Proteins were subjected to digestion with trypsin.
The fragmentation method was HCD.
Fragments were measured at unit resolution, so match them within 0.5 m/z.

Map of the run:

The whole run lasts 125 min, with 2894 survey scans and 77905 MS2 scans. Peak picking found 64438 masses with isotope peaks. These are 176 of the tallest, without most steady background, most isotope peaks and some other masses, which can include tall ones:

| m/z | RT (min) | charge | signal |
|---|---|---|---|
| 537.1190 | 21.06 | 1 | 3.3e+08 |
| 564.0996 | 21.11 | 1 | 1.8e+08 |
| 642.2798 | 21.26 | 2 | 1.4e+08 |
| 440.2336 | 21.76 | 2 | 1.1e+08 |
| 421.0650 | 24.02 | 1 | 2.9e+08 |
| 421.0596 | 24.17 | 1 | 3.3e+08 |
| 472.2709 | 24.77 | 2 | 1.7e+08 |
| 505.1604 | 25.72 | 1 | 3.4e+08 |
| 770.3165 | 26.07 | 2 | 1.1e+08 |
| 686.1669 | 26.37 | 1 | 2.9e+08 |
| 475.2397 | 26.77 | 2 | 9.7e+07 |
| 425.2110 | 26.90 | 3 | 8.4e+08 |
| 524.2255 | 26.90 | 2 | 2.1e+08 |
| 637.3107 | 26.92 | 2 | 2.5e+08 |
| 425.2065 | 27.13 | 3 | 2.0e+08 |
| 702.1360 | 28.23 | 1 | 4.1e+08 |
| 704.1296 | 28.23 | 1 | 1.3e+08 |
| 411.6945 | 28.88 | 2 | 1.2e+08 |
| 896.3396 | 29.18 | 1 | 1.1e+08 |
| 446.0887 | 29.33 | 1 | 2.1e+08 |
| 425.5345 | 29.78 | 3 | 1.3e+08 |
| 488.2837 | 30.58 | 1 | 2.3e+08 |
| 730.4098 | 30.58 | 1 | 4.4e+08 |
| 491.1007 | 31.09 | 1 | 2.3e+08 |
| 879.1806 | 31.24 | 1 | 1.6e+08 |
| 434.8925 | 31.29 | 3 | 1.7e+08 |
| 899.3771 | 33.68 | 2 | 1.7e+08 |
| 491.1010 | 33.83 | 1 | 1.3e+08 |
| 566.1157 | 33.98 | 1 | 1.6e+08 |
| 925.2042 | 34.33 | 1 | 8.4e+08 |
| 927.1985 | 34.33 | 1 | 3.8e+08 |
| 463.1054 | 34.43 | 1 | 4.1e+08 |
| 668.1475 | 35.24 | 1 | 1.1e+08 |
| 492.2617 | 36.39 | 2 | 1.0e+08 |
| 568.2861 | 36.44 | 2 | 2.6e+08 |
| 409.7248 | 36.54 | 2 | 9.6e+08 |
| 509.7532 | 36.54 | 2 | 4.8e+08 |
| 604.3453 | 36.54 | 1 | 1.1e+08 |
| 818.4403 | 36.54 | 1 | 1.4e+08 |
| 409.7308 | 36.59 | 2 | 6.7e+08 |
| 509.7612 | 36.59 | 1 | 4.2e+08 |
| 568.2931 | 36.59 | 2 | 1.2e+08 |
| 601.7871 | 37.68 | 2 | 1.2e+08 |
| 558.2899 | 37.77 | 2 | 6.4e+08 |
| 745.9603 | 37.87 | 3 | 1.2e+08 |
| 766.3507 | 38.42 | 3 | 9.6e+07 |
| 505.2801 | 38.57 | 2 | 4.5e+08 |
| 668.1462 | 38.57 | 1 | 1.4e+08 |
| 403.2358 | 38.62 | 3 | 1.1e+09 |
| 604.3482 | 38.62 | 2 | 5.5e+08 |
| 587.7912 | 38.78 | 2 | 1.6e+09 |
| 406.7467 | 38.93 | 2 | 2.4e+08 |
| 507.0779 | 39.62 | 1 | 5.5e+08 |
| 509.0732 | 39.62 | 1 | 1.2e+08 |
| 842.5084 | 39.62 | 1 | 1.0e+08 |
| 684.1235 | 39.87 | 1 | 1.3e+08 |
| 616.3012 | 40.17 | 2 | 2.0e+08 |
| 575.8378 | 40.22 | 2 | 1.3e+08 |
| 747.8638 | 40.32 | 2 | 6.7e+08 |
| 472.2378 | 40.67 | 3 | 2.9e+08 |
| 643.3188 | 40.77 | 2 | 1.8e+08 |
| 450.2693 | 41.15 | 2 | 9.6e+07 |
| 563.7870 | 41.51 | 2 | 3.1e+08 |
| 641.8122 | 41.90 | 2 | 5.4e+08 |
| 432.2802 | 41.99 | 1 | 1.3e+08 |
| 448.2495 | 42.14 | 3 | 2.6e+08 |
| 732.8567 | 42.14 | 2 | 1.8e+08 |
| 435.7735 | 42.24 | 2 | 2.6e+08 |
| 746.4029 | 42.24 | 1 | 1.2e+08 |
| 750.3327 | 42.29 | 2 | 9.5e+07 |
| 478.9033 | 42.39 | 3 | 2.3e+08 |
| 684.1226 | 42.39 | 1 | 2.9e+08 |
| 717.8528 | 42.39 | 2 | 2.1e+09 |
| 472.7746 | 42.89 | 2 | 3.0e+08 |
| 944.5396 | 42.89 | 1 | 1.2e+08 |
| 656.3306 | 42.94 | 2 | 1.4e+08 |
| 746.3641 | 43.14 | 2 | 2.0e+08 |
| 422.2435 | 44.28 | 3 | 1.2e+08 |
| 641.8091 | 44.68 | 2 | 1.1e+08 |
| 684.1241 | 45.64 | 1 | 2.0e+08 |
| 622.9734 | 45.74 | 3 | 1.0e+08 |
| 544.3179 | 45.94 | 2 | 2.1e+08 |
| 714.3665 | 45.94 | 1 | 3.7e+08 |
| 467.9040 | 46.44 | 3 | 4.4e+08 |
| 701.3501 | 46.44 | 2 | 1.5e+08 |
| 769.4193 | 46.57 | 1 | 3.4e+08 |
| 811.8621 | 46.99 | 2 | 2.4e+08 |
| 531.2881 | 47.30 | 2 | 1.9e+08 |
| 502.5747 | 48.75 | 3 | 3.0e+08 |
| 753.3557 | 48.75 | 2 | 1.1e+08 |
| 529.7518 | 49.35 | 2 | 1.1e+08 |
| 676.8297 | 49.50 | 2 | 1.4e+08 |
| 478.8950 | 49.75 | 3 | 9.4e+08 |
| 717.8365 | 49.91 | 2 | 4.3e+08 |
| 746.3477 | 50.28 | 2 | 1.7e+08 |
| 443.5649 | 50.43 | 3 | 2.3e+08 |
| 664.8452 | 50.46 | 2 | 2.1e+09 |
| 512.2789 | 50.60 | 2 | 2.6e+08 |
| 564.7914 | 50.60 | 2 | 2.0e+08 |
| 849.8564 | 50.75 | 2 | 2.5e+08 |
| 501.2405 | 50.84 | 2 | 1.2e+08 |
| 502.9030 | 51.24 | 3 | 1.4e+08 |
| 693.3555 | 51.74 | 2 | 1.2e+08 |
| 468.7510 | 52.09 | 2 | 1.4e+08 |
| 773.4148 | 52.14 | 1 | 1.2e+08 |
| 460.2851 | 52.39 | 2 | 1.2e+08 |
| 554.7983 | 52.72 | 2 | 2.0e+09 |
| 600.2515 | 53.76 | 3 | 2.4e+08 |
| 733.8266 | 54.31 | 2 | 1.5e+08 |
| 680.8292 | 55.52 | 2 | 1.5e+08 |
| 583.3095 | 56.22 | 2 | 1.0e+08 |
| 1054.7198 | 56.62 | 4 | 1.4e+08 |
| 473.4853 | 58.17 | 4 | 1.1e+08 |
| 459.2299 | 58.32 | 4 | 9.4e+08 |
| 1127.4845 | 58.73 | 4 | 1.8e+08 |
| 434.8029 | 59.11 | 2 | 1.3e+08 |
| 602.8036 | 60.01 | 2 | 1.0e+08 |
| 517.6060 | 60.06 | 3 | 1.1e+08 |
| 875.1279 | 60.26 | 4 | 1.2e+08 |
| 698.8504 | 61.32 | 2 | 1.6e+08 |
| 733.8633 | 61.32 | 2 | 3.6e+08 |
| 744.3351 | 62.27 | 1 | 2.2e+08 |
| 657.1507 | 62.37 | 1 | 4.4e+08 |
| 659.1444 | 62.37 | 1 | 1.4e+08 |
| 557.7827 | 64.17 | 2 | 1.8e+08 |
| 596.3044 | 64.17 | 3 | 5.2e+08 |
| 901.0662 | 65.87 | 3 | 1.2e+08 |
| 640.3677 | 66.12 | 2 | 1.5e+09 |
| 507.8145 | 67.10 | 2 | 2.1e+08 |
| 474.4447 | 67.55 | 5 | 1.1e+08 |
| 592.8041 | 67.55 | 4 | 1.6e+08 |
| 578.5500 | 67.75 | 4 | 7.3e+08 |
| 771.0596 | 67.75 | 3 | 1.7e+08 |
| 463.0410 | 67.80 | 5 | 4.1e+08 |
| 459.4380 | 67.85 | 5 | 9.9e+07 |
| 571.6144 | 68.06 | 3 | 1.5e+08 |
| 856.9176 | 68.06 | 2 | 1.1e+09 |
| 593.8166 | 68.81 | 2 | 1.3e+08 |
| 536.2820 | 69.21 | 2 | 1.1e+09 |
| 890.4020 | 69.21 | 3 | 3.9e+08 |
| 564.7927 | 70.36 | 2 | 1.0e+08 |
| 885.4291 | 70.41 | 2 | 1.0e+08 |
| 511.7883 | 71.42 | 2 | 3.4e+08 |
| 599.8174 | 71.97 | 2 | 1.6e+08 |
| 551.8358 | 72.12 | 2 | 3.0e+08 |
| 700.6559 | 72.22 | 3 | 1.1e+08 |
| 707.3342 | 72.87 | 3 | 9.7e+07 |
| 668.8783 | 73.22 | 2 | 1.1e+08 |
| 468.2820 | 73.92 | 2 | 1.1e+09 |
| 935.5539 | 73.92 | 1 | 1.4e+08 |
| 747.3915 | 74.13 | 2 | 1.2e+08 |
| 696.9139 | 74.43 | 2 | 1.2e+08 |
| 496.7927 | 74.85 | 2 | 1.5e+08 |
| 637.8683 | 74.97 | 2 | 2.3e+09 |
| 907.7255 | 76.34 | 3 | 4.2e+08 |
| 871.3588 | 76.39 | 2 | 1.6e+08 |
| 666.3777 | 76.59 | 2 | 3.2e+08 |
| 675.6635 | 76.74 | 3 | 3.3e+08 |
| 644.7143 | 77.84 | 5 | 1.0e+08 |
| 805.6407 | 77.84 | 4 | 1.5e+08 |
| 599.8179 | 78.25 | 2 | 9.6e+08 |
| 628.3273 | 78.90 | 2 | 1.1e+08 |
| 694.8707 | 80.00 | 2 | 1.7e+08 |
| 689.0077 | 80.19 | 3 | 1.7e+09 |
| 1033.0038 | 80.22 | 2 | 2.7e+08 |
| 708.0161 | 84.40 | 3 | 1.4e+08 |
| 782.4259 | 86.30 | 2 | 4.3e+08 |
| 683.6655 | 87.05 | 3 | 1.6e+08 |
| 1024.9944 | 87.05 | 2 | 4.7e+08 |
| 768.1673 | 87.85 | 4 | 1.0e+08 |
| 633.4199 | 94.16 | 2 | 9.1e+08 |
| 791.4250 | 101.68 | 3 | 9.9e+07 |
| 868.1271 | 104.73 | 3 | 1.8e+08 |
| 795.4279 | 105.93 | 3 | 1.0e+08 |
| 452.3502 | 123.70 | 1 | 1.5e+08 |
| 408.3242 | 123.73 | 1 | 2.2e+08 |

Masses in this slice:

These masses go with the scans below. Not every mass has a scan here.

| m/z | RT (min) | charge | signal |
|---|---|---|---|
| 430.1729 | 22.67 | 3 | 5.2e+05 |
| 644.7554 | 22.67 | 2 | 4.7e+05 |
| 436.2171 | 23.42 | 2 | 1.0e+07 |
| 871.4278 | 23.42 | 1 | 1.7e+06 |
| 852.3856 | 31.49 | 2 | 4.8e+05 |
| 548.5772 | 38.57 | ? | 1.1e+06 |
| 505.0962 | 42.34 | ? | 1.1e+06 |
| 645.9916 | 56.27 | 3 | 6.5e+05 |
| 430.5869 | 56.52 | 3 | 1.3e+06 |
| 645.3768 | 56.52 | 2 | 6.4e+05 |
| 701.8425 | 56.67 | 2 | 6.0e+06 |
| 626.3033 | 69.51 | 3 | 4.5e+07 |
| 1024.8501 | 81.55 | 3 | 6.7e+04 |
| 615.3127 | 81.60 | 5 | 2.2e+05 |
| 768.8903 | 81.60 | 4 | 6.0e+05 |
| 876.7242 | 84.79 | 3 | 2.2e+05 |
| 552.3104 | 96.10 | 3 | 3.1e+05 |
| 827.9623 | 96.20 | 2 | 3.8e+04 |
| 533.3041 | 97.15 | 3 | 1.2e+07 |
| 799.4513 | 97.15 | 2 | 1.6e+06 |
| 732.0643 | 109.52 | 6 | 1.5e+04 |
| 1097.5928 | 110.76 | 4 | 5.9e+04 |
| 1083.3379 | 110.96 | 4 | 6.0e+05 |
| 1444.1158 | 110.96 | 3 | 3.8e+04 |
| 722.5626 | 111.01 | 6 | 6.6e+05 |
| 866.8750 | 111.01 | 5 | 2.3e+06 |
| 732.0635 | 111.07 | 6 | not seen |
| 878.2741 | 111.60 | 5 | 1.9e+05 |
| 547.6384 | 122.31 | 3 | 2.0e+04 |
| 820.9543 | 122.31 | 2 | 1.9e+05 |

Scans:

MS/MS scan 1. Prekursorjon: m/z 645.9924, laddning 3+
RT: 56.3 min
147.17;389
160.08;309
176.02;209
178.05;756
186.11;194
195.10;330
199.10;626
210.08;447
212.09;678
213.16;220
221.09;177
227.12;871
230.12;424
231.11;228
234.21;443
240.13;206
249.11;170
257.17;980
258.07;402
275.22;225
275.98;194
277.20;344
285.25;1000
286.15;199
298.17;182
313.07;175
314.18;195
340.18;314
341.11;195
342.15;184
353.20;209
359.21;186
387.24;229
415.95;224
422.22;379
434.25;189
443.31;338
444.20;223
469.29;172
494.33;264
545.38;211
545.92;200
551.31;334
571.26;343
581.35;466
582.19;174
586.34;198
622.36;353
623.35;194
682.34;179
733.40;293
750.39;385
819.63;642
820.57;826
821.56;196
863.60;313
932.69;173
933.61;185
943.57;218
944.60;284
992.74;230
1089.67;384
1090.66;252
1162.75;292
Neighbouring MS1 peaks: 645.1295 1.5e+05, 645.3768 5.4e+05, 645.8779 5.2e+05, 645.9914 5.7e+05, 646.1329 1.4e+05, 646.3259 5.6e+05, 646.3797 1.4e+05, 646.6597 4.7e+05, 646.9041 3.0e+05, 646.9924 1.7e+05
What each peak is: 147.17 y1 | 275.22 y2 | 422.22 y3 | 551.31 y4 | 622.36 y5 | 750.39 y6 | 863.60 y7 | 1089.67 y9 | 545.38 y9 2+ | 285.25 b2 | 944.60 b8 | 733.40 y6-NH3 | 581.35 b5-H2O | 314.18 a3 | 257.17 a2 or y2-H2O | 582.19 b5-H2O iso1 | 1090.66 y9 iso1
ID: HFGKEFTPELQAEFQK
Confidence: 99%

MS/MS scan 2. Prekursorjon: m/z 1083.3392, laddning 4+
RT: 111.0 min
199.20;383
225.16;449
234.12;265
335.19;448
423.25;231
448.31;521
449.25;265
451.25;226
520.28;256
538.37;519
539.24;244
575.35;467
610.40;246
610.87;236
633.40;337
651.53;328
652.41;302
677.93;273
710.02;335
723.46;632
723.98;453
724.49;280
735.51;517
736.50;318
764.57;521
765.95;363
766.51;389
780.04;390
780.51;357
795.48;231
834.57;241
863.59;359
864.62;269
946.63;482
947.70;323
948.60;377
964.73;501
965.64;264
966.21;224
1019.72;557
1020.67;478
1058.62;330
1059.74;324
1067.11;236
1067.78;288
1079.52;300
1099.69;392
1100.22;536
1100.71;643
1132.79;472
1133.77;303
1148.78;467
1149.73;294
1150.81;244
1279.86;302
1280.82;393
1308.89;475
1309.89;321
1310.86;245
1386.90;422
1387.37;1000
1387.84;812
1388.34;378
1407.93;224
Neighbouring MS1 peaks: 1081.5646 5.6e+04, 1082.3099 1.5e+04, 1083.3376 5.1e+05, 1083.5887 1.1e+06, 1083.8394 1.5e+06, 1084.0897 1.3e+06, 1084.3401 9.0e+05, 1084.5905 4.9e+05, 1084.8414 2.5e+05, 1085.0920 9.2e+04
What each peak is: 234.12 y2 | 335.19 y3 | 448.31 y4 | 735.51 y7 | 834.57 y8 | 948.60 y9 | 1019.72 y10 | 1132.79 y11 | 1279.86 y12 | 1407.93 y13 | 966.21 y18 2+ | 1099.69 y21 2+ | 1386.90 y26 2+ | 451.25 b4 | 538.37 b5 | 651.53 b6 | 764.57 b7 | 863.59 b8 | 964.73 b9 | 1148.78 b11 | 1308.89 b12 | 723.46 b13 2+ | 780.04 b14 2+ | 520.28 b5-H2O | 199.20 a2 | 423.25 a4 or b8-H2O 2+ | 1067.11 b19 2+ or b29 3+ | 539.24 b5 iso1 | 736.50 y7 iso1 | 965.64 b9 iso1 | 1133.77 y11 iso1 | 1149.73 b11 iso1 | 1309.89 b12 iso1
ID: LLSHSLLVTLAC[Carbamidomethyl]HLPNDFTPAVHASLDKFLANVSTVLTSK
Confidence: 99%

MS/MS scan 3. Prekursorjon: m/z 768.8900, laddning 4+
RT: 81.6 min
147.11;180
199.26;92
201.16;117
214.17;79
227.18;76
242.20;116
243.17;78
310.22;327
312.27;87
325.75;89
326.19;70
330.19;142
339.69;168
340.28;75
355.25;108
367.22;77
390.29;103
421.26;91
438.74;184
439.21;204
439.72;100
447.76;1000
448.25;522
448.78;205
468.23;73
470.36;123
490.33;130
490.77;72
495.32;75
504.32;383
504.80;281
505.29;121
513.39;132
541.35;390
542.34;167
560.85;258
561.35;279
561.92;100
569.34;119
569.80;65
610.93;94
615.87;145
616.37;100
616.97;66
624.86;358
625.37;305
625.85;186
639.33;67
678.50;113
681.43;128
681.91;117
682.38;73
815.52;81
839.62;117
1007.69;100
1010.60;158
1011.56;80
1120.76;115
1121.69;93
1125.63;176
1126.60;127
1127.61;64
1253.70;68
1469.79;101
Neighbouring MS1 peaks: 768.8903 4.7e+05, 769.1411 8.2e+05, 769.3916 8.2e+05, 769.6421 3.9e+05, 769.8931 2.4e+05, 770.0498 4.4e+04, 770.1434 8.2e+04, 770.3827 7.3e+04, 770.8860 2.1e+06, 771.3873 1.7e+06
What each peak is: 147.11 y1 | 310.22 y2 | 439.21 y3 | 639.33 y5 | 1010.60 y8 | 1125.63 y9 | 1253.70 y10 | 1469.79 y12 | 470.36 b4 | 541.35 b5 | 678.50 b6 | 339.69 b6 2+ | 390.29 b7 2+ | 447.76 b8 2+ | 1007.69 b9 | 504.32 b9 2+ | 1120.76 b10 | 560.85 b10 2+ | 624.86 b11 2+ | 681.43 b12 2+ | 421.26 y3-H2O | 242.20 a2 | 513.39 a5 | 542.34 b5 iso1 | 1011.56 y8 iso1 | 1121.69 b10 iso1 | 1126.60 y9 iso1
ID: RLEAAHTDLLQLLESEKDLEEAEEYK
Confidence: 99%

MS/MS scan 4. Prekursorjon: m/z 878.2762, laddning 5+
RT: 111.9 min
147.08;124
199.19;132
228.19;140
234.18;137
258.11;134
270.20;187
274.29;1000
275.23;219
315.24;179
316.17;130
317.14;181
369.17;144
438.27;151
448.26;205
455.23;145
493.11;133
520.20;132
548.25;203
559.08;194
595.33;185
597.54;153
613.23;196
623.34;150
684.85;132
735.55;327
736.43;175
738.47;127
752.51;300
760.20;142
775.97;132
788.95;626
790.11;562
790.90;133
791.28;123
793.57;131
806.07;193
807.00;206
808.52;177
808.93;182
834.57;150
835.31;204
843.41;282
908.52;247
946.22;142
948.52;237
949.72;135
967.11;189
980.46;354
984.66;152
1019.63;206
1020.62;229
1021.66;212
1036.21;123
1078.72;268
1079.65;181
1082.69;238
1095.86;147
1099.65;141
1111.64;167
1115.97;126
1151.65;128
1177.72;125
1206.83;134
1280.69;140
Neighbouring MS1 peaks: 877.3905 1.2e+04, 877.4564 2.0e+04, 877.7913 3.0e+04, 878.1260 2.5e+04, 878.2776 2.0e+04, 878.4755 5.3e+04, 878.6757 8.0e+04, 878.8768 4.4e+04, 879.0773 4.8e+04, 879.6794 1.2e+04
What each peak is: 147.08 y1 | 234.18 y2 | 448.26 y4 | 274.29 y5 2+ | 735.55 y7 | 834.57 y8 | 948.52 y9 | 1019.63 y10 | 1099.65 y21 2+ | 595.33 b5 | 808.52 b14 2+ | 1095.86 b19 2+ | 199.19 a2 | 793.57 a7 | 1177.72 a11 | 736.43 y7 iso1
ID: LLSH[Carbamidomethyl]SLLVTLAC[Carbamidomethyl]HLPNDFTPAVHASLDKFLANVSTVLTSK
Confidence: 25%
Could also be: [Carbamidomethyl]-LLSHSLLVTLAC[Carbamidomethyl]HLPNDFTPAVHASLDKFLANVSTVLTSK [5%]
The peaks do not settle the modification site.

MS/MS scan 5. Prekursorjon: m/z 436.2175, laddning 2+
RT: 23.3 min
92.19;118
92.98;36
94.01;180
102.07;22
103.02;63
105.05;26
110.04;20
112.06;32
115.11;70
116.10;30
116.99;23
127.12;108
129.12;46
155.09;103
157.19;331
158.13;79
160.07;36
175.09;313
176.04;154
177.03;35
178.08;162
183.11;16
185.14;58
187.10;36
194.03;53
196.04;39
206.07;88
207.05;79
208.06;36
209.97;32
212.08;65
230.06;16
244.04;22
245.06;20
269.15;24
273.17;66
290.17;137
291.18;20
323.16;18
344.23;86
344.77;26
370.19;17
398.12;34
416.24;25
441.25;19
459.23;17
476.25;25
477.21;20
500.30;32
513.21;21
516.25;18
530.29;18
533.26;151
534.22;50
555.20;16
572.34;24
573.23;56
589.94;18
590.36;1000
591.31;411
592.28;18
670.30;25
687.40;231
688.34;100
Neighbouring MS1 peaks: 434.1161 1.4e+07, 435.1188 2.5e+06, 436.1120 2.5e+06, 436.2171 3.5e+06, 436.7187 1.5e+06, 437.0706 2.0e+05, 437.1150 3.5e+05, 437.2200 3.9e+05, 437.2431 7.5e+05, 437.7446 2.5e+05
What each peak is: 175.09 y1 | 290.17 y2 | 476.25 y4 | 533.26 y5 | 590.36 y6 | 687.40 y7 | 344.23 y7 2+ | 185.14 b2 | 273.17 y2-NH3 | 572.34 y6-H2O | 573.23 y6-NH3 | 670.30 y7-NH3 | 157.19 a2 | 534.22 y5 iso1 | 591.31 y6 iso1 | 688.34 y7 iso1
ID: ALPGGGEDR
Confidence: 99%

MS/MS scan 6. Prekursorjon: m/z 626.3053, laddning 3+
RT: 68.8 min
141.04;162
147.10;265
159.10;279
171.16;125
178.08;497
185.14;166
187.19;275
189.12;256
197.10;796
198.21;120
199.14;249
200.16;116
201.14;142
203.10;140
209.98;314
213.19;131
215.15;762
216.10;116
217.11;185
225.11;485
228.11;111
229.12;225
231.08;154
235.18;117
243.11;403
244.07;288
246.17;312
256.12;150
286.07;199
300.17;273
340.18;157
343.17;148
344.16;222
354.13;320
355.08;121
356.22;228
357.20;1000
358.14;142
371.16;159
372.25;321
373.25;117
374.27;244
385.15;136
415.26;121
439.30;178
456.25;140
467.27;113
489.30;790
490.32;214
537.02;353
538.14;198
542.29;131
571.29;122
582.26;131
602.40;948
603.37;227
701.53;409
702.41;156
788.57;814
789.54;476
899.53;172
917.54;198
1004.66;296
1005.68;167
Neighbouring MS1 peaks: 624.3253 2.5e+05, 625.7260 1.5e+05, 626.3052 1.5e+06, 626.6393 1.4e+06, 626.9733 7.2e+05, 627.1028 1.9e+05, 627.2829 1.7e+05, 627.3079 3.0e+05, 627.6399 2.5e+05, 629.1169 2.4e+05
What each peak is: 147.10 y1 | 246.17 y2 | 374.27 y3 | 489.30 y4 | 602.40 y5 | 701.53 y6 | 788.57 y7 | 917.54 y8 | 1004.66 y9 | 243.11 b2 | 372.25 b3 | 228.11 y2-H2O | 356.22 y3-H2O | 225.11 b2-H2O | 354.13 b3-H2O | 467.27 b4-H2O | 215.15 a2 | 344.16 a3 | 582.26 b5-H2O or y11 2+ | 373.25 b3 iso1 | 490.32 y4 iso1 | 603.37 y5 iso1 | 702.41 y6 iso1 | 789.54 y7 iso1 | 1005.68 y9 iso1
ID: ELEIDDSASESVLDQVK
Confidence: 99%

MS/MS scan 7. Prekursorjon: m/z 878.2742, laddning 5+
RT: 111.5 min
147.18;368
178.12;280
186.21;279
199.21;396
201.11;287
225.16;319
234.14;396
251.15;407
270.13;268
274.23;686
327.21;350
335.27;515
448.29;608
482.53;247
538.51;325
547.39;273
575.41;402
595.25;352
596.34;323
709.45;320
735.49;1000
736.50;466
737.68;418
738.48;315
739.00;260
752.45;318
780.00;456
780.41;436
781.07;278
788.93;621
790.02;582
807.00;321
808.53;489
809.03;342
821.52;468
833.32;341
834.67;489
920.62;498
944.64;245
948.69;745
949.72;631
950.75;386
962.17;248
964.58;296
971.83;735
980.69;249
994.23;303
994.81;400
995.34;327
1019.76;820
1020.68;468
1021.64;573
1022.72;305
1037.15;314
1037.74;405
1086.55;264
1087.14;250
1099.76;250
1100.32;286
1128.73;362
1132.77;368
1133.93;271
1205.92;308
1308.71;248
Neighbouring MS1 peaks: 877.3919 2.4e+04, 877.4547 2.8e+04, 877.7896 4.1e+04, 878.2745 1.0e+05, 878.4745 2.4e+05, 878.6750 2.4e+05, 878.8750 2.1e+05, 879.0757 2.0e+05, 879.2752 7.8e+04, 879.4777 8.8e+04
Against scan 2, the neutral mass is about 57.01 Da heavier. Recurring here: scan 2's y3, y4, y7, y8, y9, y10, y11 and y21 2+. Shifted by that mass, divided by the ion's charge: scan 2's b7 to 821.52, b8 to 920.62, b9 to 1021.64, b11 to 1205.92, b14 2+ to 808.53.
What each peak is: 147.18 y1 | 234.14 y2 | 335.27 y3 | 448.29 y4 | 547.39 y5 | 735.49 y7 | 834.67 y8 | 948.69 y9 | 1019.76 y10 | 1132.77 y11 | 1099.76 y21 2+ | 821.52 b7 | 920.62 b8 | 1021.64 b9 | 1205.92 b11 | 808.53 b14 2+ | 971.83 b17 2+ | 199.21 a2 | 736.50 y7 iso1 | 1020.68 y10 iso1 | 1022.72 b9 iso1 | 1133.93 y11 iso1
ID: LLSH[Carbamidomethyl]SLLVTLAC[Carbamidomethyl]HLPNDFTPAVHASLDKFLANVSTVLTSK
Confidence: 55%
Could also be: [Carbamidomethyl]-LLSHSLLVTLAC[Carbamidomethyl]HLPNDFTPAVHASLDKFLANVSTVLTSK [5%]
The peaks do not settle the modification site.

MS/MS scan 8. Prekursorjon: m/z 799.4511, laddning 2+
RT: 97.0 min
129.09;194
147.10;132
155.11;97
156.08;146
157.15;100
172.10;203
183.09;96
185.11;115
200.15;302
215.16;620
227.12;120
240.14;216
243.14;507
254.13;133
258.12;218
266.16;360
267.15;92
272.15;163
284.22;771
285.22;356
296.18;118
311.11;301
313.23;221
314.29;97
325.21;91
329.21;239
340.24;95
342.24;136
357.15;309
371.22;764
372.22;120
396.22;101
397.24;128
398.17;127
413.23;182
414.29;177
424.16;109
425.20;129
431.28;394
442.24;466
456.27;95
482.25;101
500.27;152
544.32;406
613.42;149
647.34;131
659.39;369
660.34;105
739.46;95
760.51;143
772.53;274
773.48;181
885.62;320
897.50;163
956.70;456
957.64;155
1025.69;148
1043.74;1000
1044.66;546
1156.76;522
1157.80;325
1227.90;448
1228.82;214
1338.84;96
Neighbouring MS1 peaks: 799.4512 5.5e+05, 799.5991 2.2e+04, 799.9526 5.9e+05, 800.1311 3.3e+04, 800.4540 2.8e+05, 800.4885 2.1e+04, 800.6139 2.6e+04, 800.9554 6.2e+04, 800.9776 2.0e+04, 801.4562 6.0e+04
What each peak is: 147.10 y1 | 284.22 y2 | 431.28 y3 | 544.32 y4 | 659.39 y5 | 772.53 y6 | 885.62 y7 | 956.70 y8 | 1043.74 y9 | 1156.76 y10 | 1227.90 y11 | 243.14 b2 | 371.22 b3 | 442.24 b4 | 129.09 y1-H2O | 266.16 y2-H2O | 413.23 y3-H2O | 424.16 b4-H2O | 425.20 b4-NH3 | 215.16 a2 | 372.22 b3 iso1 | 660.34 y5 iso1 | 957.64 y8 iso1 | 1044.66 y9 iso1 | 1157.80 y10 iso1 | 1228.82 y11 iso1
ID: LEQAISALIDLFHK
Confidence: 99%

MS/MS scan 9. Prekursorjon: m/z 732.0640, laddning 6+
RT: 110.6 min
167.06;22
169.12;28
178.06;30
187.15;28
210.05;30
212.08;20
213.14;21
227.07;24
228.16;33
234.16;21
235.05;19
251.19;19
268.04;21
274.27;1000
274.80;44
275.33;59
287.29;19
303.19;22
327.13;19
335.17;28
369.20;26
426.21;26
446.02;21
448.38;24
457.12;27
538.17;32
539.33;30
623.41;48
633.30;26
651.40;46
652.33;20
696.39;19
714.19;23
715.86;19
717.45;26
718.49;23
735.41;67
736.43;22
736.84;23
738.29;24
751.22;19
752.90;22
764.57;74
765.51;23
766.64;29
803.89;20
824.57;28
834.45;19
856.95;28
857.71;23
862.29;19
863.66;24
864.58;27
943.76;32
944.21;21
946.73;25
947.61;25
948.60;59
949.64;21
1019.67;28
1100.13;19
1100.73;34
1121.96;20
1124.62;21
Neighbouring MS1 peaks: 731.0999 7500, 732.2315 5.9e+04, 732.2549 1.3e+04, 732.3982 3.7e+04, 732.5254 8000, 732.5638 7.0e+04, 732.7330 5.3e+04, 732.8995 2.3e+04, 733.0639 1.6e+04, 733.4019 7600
What each peak is: none made
ID: none found

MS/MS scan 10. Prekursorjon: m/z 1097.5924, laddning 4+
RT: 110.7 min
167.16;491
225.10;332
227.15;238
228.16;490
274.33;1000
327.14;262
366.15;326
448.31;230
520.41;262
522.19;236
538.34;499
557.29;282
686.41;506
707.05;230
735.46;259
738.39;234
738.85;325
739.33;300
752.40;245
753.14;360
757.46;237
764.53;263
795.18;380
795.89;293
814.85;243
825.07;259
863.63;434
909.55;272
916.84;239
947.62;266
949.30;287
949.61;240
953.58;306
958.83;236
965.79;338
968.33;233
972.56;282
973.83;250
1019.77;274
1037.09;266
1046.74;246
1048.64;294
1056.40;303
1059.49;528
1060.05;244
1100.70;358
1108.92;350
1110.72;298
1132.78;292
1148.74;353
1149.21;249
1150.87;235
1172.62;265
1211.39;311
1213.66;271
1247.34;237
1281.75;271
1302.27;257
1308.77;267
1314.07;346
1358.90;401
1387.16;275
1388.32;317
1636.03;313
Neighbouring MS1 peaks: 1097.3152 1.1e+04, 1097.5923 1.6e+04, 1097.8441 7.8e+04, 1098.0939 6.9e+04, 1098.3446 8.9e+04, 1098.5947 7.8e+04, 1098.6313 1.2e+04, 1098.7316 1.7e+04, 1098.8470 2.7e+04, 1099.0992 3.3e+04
What each peak is: 448.31 y4 | 274.33 y5 2+ | 735.46 y7 | 1019.77 y10 | 1132.78 y11 | 1636.03 y15 | 1387.16 y26 2+ | 1358.90 y37 3+ | 227.15 b2 | 538.34 b5 | 764.53 b7 | 863.63 b8 | 1148.74 b11 | 1308.77 b12 | 752.40 b13 2+ | 1037.09 b28 3+ | 1314.07 b36 3+ | 520.41 b5-H2O
ID: LLSHSLLVTLAC[Carbamidomethyl]H[Carbamidomethyl]LPNDFTPAVHASLDKFLANVSTVLTSK
Confidence: 25%
Could also be: LLSHSLLVTLAC[Carbamidomethyl]HLPNDFTPAVH[Carbamidomethyl]ASLDKFLANVSTVLTSK [10%]
The peaks do not settle the modification site.

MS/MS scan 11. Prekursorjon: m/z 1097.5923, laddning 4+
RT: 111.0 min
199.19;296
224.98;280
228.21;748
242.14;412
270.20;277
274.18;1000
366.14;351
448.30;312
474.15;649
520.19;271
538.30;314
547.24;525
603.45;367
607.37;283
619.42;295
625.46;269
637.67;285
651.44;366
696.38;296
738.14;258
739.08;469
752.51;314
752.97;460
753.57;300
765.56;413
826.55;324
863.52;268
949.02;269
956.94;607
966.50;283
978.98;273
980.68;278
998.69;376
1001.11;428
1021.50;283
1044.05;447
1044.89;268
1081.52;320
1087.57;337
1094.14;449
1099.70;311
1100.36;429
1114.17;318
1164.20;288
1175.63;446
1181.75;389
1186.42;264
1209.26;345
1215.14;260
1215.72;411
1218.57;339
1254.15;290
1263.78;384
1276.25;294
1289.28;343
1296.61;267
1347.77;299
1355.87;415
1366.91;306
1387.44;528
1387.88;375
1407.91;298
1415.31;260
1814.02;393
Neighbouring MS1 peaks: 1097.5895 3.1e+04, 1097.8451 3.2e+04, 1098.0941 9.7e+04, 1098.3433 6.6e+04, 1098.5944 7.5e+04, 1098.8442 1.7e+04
What each peak is: 448.30 y4 | 224.98 y4 2+ | 547.24 y5 | 274.18 y5 2+ | 1407.91 y13 | 966.50 y18 2+ | 1099.70 y21 2+ | 1175.63 y32 3+ | 1387.88 y38 3+ | 538.30 b5 | 651.44 b6 | 863.52 b8 | 1218.57 b33 3+ | 520.19 b5-H2O | 199.19 a2 | 1215.14 y23-NH3 2+ or y23-H2O 2+
ID: LLSHSLLVTLAC[Carbamidomethyl]H[Carbamidomethyl]LPNDFTPAVHASLDKFLANVSTVLTSK
Confidence: 15%
Could also be: LLSHSLLVTLAC[Carbamidomethyl]HLPND[Carbamidomethyl]FTPAVHASLDKFLANVSTVLTSK [15%]; LLSHSLLVTLAC[Carbamidomethyl]HLPNDFTPAVH[Carbamidomethyl]ASLDKFLANVSTVLTSK [5%]
The peaks do not settle the modification site.

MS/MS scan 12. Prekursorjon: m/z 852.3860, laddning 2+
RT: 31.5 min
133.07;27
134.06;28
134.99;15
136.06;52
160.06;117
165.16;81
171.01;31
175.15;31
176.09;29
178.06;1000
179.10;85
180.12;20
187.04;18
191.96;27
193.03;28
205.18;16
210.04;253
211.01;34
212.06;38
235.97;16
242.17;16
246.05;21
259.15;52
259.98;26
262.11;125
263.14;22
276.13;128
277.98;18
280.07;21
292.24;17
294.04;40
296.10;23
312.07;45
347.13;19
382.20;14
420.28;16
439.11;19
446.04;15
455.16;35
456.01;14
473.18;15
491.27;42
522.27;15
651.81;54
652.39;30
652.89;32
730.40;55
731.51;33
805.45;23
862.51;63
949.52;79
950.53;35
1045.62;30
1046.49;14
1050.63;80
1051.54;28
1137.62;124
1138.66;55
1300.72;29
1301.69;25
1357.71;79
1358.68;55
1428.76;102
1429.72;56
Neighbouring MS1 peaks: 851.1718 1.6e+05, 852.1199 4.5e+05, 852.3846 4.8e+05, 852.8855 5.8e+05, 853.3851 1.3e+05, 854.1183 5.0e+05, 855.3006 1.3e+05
What each peak is: 175.15 y1 | 262.11 y2 | 420.28 y4 | 491.27 y5 | 805.45 y8 | 862.51 y9 | 949.52 y10 | 1050.63 y11 | 1137.62 y12 | 1300.72 y13 | 1357.71 y14 | 1428.76 y15 | 276.13 b2 | 259.15 b2-NH3 | 136.06 imm(Y) | 950.53 y10 iso1 | 1051.54 y11 iso1 | 1138.66 y12 iso1 | 1301.69 y13 iso1 | 1358.68 y14 iso1 | 1429.72 y15 iso1
ID: FQAGYSTSGANEAGTSR
Confidence: 99%

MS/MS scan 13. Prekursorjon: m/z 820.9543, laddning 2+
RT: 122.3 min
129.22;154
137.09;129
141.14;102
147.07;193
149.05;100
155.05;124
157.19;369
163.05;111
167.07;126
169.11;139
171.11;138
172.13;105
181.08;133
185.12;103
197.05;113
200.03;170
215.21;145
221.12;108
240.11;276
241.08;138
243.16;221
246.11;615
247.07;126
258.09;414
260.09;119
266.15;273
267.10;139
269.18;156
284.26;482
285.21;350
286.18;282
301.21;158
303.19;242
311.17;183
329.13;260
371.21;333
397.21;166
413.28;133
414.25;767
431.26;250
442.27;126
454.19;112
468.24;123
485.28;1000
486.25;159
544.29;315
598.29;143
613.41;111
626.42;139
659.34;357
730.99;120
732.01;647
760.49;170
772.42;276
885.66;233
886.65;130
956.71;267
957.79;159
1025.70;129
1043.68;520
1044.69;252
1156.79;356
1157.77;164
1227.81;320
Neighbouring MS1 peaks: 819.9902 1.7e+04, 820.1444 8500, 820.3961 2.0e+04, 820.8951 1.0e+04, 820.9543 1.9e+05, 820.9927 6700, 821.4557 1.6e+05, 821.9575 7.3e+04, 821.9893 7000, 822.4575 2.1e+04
Relative to scan 8, the neutral mass is about 43.01 Da heavier. Shared peaks include scan 8's y4, y5, y6, y7, y8, y9, y10 and y11. Moved by the same mass: scan 8's b2 to 286.18, b3 to 414.25, b4 to 485.28.
What each peak is: 147.07 y1 | 284.26 y2 | 431.26 y3 | 544.29 y4 | 659.34 y5 | 772.42 y6 | 885.66 y7 | 956.71 y8 | 1043.68 y9 | 1156.79 y10 | 1227.81 y11 | 157.19 b1 | 286.18 b2 | 414.25 b3 | 485.28 b4 | 598.29 b5 | 266.15 y2-H2O | 413.28 y3-H2O | 397.21 b3-NH3 | 468.24 b4-NH3 | 258.09 a2 | 129.22 a1 or y1-H2O | 486.25 b4 iso1 | 886.65 y7 iso1 | 957.79 y8 iso1 | 1044.69 y9 iso1 | 1157.77 y10 iso1
ID: [Carbamyl]-LEQAISALIDLFHK
Confidence: 90%

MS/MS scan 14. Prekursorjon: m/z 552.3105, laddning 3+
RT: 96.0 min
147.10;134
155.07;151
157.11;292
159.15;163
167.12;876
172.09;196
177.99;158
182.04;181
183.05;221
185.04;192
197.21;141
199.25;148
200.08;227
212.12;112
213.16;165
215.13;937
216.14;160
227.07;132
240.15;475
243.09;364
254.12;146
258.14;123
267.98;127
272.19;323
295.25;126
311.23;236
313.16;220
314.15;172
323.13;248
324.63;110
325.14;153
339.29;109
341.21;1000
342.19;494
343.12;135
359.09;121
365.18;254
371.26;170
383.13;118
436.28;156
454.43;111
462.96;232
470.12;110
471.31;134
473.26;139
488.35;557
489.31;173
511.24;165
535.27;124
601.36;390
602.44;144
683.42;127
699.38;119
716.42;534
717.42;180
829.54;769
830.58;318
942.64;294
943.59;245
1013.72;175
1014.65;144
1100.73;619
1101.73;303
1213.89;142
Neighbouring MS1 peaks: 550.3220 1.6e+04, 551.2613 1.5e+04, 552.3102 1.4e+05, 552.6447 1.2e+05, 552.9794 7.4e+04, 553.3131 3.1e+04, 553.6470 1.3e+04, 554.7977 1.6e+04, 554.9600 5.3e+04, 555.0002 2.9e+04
Relative to scan 8, this peptide measures about 57.02 Da heavier. Recurring here: scan 8's b2, b3 and y1. Shifted by that mass: that scan's y2 to 341.21, y3 to 488.35, y4 to 601.36, y5 to 716.42, y6 to 829.54.
What each peak is: 147.10 y1 | 341.21 y2 | 488.35 y3 | 601.36 y4 | 716.42 y5 | 829.54 y6 | 942.64 y7 | 1013.72 y8 | 1100.73 y9 | 1213.89 y10 | 243.09 b2 | 371.26 b3 | 471.31 y3-NH3 | 699.38 y5-NH3 | 462.96 y7-H2O 2+ | 215.13 a2 | 489.31 y3 iso1 | 602.44 y4 iso1 | 717.42 y5 iso1 | 830.58 y6 iso1 | 1014.65 y8 iso1 | 1101.73 y9 iso1
ID: LEQAISALIDLFH[Carbamidomethyl]K
Confidence: 90%

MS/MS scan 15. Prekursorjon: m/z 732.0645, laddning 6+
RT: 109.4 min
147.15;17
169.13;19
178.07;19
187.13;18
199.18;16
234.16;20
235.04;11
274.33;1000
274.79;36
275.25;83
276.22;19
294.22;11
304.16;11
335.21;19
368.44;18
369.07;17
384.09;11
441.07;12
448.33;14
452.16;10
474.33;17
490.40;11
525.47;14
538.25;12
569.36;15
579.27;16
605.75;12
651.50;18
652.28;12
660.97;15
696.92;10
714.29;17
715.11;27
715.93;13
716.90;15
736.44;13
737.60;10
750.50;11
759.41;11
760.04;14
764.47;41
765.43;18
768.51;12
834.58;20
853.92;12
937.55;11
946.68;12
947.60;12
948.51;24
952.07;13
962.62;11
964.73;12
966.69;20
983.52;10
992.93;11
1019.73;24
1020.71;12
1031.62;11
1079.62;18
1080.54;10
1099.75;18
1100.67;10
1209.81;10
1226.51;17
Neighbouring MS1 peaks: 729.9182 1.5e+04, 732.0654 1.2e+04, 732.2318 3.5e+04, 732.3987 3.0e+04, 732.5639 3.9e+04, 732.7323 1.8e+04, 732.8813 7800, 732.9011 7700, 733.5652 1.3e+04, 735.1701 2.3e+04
What each peak is: none made
ID: none found

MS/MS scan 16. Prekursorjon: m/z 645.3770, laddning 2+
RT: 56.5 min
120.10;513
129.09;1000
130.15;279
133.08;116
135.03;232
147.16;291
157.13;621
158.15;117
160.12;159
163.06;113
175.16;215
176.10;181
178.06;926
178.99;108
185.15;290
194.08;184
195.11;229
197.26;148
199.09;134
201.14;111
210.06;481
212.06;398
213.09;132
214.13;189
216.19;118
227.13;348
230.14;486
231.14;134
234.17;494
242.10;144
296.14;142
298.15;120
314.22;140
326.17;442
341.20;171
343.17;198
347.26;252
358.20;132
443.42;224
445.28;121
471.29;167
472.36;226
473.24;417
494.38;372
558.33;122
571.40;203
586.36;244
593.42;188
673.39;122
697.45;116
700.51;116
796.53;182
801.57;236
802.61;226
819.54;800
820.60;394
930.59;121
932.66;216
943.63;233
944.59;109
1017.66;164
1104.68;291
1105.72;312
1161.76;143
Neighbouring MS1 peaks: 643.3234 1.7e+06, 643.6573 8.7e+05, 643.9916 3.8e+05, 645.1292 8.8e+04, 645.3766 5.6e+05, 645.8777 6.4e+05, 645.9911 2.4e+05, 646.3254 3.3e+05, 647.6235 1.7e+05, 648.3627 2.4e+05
What each peak is: 147.16 y1 | 234.17 y2 | 347.26 y3 | 494.38 y4 | 593.42 y5 | 819.54 y7 | 932.66 y8 | 1161.76 y10 | 230.14 b2 | 358.20 b3 | 471.29 b4 | 697.45 b6 | 796.53 b7 | 943.63 b8 | 129.09 y1-H2O | 216.19 y2-H2O | 341.20 b3-NH3 | 443.42 a4 | 120.10 imm(F) | 820.60 y7 iso1 | 944.59 b8 iso1
ID: KTQIPEVFLSK
Confidence: 99%

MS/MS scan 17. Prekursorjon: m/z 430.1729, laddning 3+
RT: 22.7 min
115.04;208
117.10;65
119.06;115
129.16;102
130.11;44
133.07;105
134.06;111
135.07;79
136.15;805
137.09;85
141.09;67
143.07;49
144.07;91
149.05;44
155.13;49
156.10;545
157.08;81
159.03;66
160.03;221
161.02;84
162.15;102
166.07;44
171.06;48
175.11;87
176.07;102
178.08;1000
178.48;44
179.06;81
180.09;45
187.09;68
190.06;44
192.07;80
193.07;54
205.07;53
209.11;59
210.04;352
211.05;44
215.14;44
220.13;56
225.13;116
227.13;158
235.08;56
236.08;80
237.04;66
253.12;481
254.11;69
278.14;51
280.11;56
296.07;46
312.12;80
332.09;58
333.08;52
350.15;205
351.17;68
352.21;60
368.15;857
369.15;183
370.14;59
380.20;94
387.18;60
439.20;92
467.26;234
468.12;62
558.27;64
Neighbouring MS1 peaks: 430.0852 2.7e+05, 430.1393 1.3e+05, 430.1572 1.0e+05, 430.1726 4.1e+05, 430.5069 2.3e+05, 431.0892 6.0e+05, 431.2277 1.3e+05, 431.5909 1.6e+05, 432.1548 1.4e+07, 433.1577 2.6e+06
What each peak is: 156.10 y1 | 227.13 y2 | 387.18 y3 | 558.27 y5 | 253.12 b2 | 368.15 b3 | 467.26 b4 | 209.11 y2-H2O | 235.08 b2-H2O | 350.15 b3-H2O | 225.13 a2 | 439.20 a4 | 136.15 imm(Y) | 351.17 b3-H2O iso1 | 468.12 b4 iso1
ID: DHDVYTGNC[Carbamidomethyl]AH
Confidence: 99%

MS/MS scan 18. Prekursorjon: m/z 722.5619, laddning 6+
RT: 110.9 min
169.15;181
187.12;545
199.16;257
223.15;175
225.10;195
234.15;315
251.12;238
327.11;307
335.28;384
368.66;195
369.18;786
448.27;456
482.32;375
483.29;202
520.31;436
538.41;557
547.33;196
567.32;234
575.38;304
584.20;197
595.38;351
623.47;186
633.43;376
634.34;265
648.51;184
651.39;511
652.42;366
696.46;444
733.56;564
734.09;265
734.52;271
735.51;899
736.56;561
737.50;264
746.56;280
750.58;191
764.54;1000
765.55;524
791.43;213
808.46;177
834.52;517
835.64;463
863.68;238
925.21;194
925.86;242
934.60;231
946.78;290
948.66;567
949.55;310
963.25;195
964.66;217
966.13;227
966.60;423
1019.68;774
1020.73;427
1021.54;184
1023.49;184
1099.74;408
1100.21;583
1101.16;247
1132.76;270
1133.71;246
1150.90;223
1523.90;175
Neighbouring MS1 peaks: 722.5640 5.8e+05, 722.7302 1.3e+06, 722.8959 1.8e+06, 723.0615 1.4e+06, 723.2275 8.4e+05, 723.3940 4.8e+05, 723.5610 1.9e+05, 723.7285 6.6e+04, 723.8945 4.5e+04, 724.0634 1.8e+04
The same neutral mass as scan 2, in a different charge state and at about the same time. Shared peaks include that scan's y4, y7, y8, y9, y10, y11, y18 2+ and y21 2+.
What each peak is: 234.15 y2 | 335.28 y3 | 448.27 y4 | 547.33 y5 | 648.51 y6 | 735.51 y7 | 834.52 y8 | 948.66 y9 | 1019.68 y10 | 1132.76 y11 | 966.13 y18 2+ | 1099.74 y21 2+ | 733.56 y21 3+ | 925.21 y26 3+ | 538.41 b5 | 651.39 b6 | 764.54 b7 | 863.68 b8 | 964.66 b9 | 633.43 b6-H2O | 746.56 b7-H2O | 199.16 a2 | 623.47 a6 | 736.56 y7 iso1 | 765.55 b7 iso1 | 949.55 y9 iso1 | 1020.73 y10 iso1
ID: LLSHSLLVTLAC[Carbamidomethyl]HLPNDFTPAVHASLDKFLANVSTVLTSK
Confidence: 99%

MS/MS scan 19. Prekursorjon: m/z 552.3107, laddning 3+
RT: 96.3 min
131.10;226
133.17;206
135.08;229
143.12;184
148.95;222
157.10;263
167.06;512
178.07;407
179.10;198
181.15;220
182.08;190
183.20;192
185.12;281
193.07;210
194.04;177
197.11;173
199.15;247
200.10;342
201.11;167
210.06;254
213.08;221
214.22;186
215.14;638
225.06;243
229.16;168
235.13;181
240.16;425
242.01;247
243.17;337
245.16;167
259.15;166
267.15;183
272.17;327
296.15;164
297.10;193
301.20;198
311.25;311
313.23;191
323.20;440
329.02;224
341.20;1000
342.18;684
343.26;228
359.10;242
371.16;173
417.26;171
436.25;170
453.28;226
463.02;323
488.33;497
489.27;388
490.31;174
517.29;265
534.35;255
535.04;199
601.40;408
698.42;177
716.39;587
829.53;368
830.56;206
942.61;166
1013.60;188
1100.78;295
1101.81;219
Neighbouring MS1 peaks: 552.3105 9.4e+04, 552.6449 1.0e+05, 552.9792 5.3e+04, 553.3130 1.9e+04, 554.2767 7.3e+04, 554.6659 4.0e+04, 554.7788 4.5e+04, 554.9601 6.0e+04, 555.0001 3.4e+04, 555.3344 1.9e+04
Same precursor as scan 14 and at about the same time. Recurring here: that scan's y2, y3, y4, y5, y6, y7, y8 and y9.
What each peak is: 341.20 y2 | 488.33 y3 | 601.40 y4 | 301.20 y4 2+ | 716.39 y5 | 829.53 y6 | 942.61 y7 | 1013.60 y8 | 1100.78 y9 | 243.17 b2 | 371.16 b3 | 323.20 y2-H2O | 215.14 a2 | 830.56 y6 iso1 | 1101.81 y9 iso1
ID: LEQAISALIDLFH[Carbamidomethyl]K
Confidence: 70%

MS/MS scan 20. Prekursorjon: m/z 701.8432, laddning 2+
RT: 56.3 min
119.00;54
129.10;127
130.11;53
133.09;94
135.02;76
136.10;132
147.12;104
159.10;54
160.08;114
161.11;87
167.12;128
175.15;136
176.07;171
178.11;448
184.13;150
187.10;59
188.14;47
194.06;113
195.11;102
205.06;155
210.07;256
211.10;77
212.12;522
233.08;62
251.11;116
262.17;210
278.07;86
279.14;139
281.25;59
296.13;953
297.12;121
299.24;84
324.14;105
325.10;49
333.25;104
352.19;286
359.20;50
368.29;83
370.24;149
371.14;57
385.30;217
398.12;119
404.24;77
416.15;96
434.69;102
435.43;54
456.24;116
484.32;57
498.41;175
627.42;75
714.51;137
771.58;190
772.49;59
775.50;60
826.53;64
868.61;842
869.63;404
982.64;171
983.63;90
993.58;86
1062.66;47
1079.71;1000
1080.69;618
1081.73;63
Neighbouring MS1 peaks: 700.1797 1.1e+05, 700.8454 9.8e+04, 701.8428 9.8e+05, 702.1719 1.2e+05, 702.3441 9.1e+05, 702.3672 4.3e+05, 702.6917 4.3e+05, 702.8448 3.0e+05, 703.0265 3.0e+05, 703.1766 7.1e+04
What each peak is: 175.15 y1 | 385.30 y3 | 498.41 y4 | 627.42 y5 | 714.51 y6 | 771.58 y7 | 868.61 y8 | 982.64 y9 | 1079.71 y10 | 324.14 b2 | 368.29 y3-NH3 | 1062.66 y10-NH3 | 404.24 b3-NH3 | 133.09 a1 | 296.13 a2 | 136.10 imm(Y) | 772.49 y7 iso1 | 869.63 y8 iso1 | 983.63 y9 iso1 | 1080.69 y10 iso1
ID: C[Carbamidomethyl]YPNPGSELPLR
Confidence: 99%

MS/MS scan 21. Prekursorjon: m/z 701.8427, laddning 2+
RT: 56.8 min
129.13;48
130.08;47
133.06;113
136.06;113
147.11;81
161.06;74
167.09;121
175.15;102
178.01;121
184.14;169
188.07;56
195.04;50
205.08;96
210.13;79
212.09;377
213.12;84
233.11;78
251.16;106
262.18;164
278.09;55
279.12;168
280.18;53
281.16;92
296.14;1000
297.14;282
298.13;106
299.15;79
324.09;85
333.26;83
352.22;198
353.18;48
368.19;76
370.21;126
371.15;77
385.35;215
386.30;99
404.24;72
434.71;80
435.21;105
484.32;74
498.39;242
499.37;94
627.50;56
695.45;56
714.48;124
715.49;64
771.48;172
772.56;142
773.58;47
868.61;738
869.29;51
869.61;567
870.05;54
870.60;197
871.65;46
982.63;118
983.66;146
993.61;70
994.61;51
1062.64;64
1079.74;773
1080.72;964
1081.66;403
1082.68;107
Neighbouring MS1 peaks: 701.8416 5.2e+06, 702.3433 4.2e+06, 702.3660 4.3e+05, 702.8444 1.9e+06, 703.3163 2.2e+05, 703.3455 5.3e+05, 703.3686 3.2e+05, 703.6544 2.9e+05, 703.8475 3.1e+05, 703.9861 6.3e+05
The same precursor as scan 20 and at about the same time. Recurring here: scan 20's y3, y4, y5, y6, y7, y8, y9 and y10.
What each peak is: 175.15 y1 | 385.35 y3 | 498.39 y4 | 627.50 y5 | 714.48 y6 | 771.48 y7 | 868.61 y8 | 982.63 y9 | 1079.74 y10 | 324.09 b2 | 1062.64 y10-NH3 | 404.24 b3-NH3 | 133.06 a1 | 296.14 a2 | 136.06 imm(Y) | 499.37 y4 iso1 | 715.49 y6 iso1
ID: C[Carbamidomethyl]YPNPGSELPLR
Confidence: 99%

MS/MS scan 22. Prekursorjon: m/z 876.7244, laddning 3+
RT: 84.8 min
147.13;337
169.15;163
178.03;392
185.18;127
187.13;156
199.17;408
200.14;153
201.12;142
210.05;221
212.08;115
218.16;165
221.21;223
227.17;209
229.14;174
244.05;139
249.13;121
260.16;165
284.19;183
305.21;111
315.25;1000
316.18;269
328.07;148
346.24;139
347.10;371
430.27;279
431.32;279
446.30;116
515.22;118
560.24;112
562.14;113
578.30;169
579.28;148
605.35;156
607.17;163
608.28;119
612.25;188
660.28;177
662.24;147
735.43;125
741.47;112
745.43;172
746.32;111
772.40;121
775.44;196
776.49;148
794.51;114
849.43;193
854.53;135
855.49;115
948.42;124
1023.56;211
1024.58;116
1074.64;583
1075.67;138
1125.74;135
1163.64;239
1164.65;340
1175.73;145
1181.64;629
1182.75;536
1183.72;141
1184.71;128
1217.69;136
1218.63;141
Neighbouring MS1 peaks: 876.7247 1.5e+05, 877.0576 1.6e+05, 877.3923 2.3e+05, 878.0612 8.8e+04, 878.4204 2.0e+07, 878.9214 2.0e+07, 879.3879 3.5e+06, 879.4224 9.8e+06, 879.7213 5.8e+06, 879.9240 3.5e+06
What each peak is: 147.13 y1 | 218.16 y2 | 315.25 y3 | 430.27 y4 | 660.28 y6 | 775.44 y7 | 1023.56 y9 | 1181.64 y11 | 227.17 b2 | 794.51 b14-H2O 2+ | 199.17 a2 | 1024.58 y9 iso1 | 1182.75 y11 iso1
ID: LLNNWDVC[Carbamidomethyl]ADM[Oxidation]VGTFTDTEDPAK
Confidence: 90%

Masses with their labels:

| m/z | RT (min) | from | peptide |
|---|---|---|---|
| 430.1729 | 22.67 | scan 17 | DHDVYTGNC[Carbamidomethyl]AH |
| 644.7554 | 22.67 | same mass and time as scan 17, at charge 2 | DHDVYTGNC[Carbamidomethyl]AH |
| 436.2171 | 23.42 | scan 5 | ALPGGGEDR |
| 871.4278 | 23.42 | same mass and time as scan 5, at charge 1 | ALPGGGEDR |
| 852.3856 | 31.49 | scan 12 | FQAGYSTSGANEAGTSR |
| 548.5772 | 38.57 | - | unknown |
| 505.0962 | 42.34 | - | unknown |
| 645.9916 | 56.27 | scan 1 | HFGKEFTPELQAEFQK |
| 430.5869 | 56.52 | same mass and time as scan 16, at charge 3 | KTQIPEVFLSK |
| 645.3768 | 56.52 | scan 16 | KTQIPEVFLSK |
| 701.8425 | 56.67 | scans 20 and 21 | C[Carbamidomethyl]YPNPGSELPLR |
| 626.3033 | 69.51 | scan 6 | ELEIDDSASESVLDQVK |
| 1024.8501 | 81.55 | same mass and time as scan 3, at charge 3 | RLEAAHTDLLQLLESEKDLEEAEEYK |
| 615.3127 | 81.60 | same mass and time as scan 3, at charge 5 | RLEAAHTDLLQLLESEKDLEEAEEYK |
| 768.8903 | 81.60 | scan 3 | RLEAAHTDLLQLLESEKDLEEAEEYK |
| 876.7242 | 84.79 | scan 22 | LLNNWDVC[Carbamidomethyl]ADM[Oxidation]VGTFTDTEDPAK |
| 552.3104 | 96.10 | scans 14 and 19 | LEQAISALIDLFH[Carbamidomethyl]K |
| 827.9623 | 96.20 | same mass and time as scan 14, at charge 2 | LEQAISALIDLFH[Carbamidomethyl]K |
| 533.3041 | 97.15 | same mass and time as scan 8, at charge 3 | LEQAISALIDLFHK |
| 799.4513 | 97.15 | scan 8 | LEQAISALIDLFHK |
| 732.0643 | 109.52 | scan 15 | unknown |
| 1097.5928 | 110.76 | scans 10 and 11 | LLSHSLLVTLAC[Carbamidomethyl]H[Carbamidomethyl]LPNDFTPAVHASLDKFLANVSTVLTSK (only a guess) |
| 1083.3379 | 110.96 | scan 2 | LLSHSLLVTLAC[Carbamidomethyl]HLPNDFTPAVHASLDKFLANVSTVLTSK |
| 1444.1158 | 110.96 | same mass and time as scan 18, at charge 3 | LLSHSLLVTLAC[Carbamidomethyl]HLPNDFTPAVHASLDKFLANVSTVLTSK |
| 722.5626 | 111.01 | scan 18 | LLSHSLLVTLAC[Carbamidomethyl]HLPNDFTPAVHASLDKFLANVSTVLTSK |
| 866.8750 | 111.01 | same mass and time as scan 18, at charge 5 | LLSHSLLVTLAC[Carbamidomethyl]HLPNDFTPAVHASLDKFLANVSTVLTSK |
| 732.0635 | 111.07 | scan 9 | unknown |
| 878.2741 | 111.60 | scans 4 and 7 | LLSH[Carbamidomethyl]SLLVTLAC[Carbamidomethyl]HLPNDFTPAVHASLDKFLANVSTVLTSK (uncertain) |
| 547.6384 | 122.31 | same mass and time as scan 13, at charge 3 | [Carbamyl]-LEQAISALIDLFHK |
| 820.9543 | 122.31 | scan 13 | [Carbamyl]-LEQAISALIDLFHK |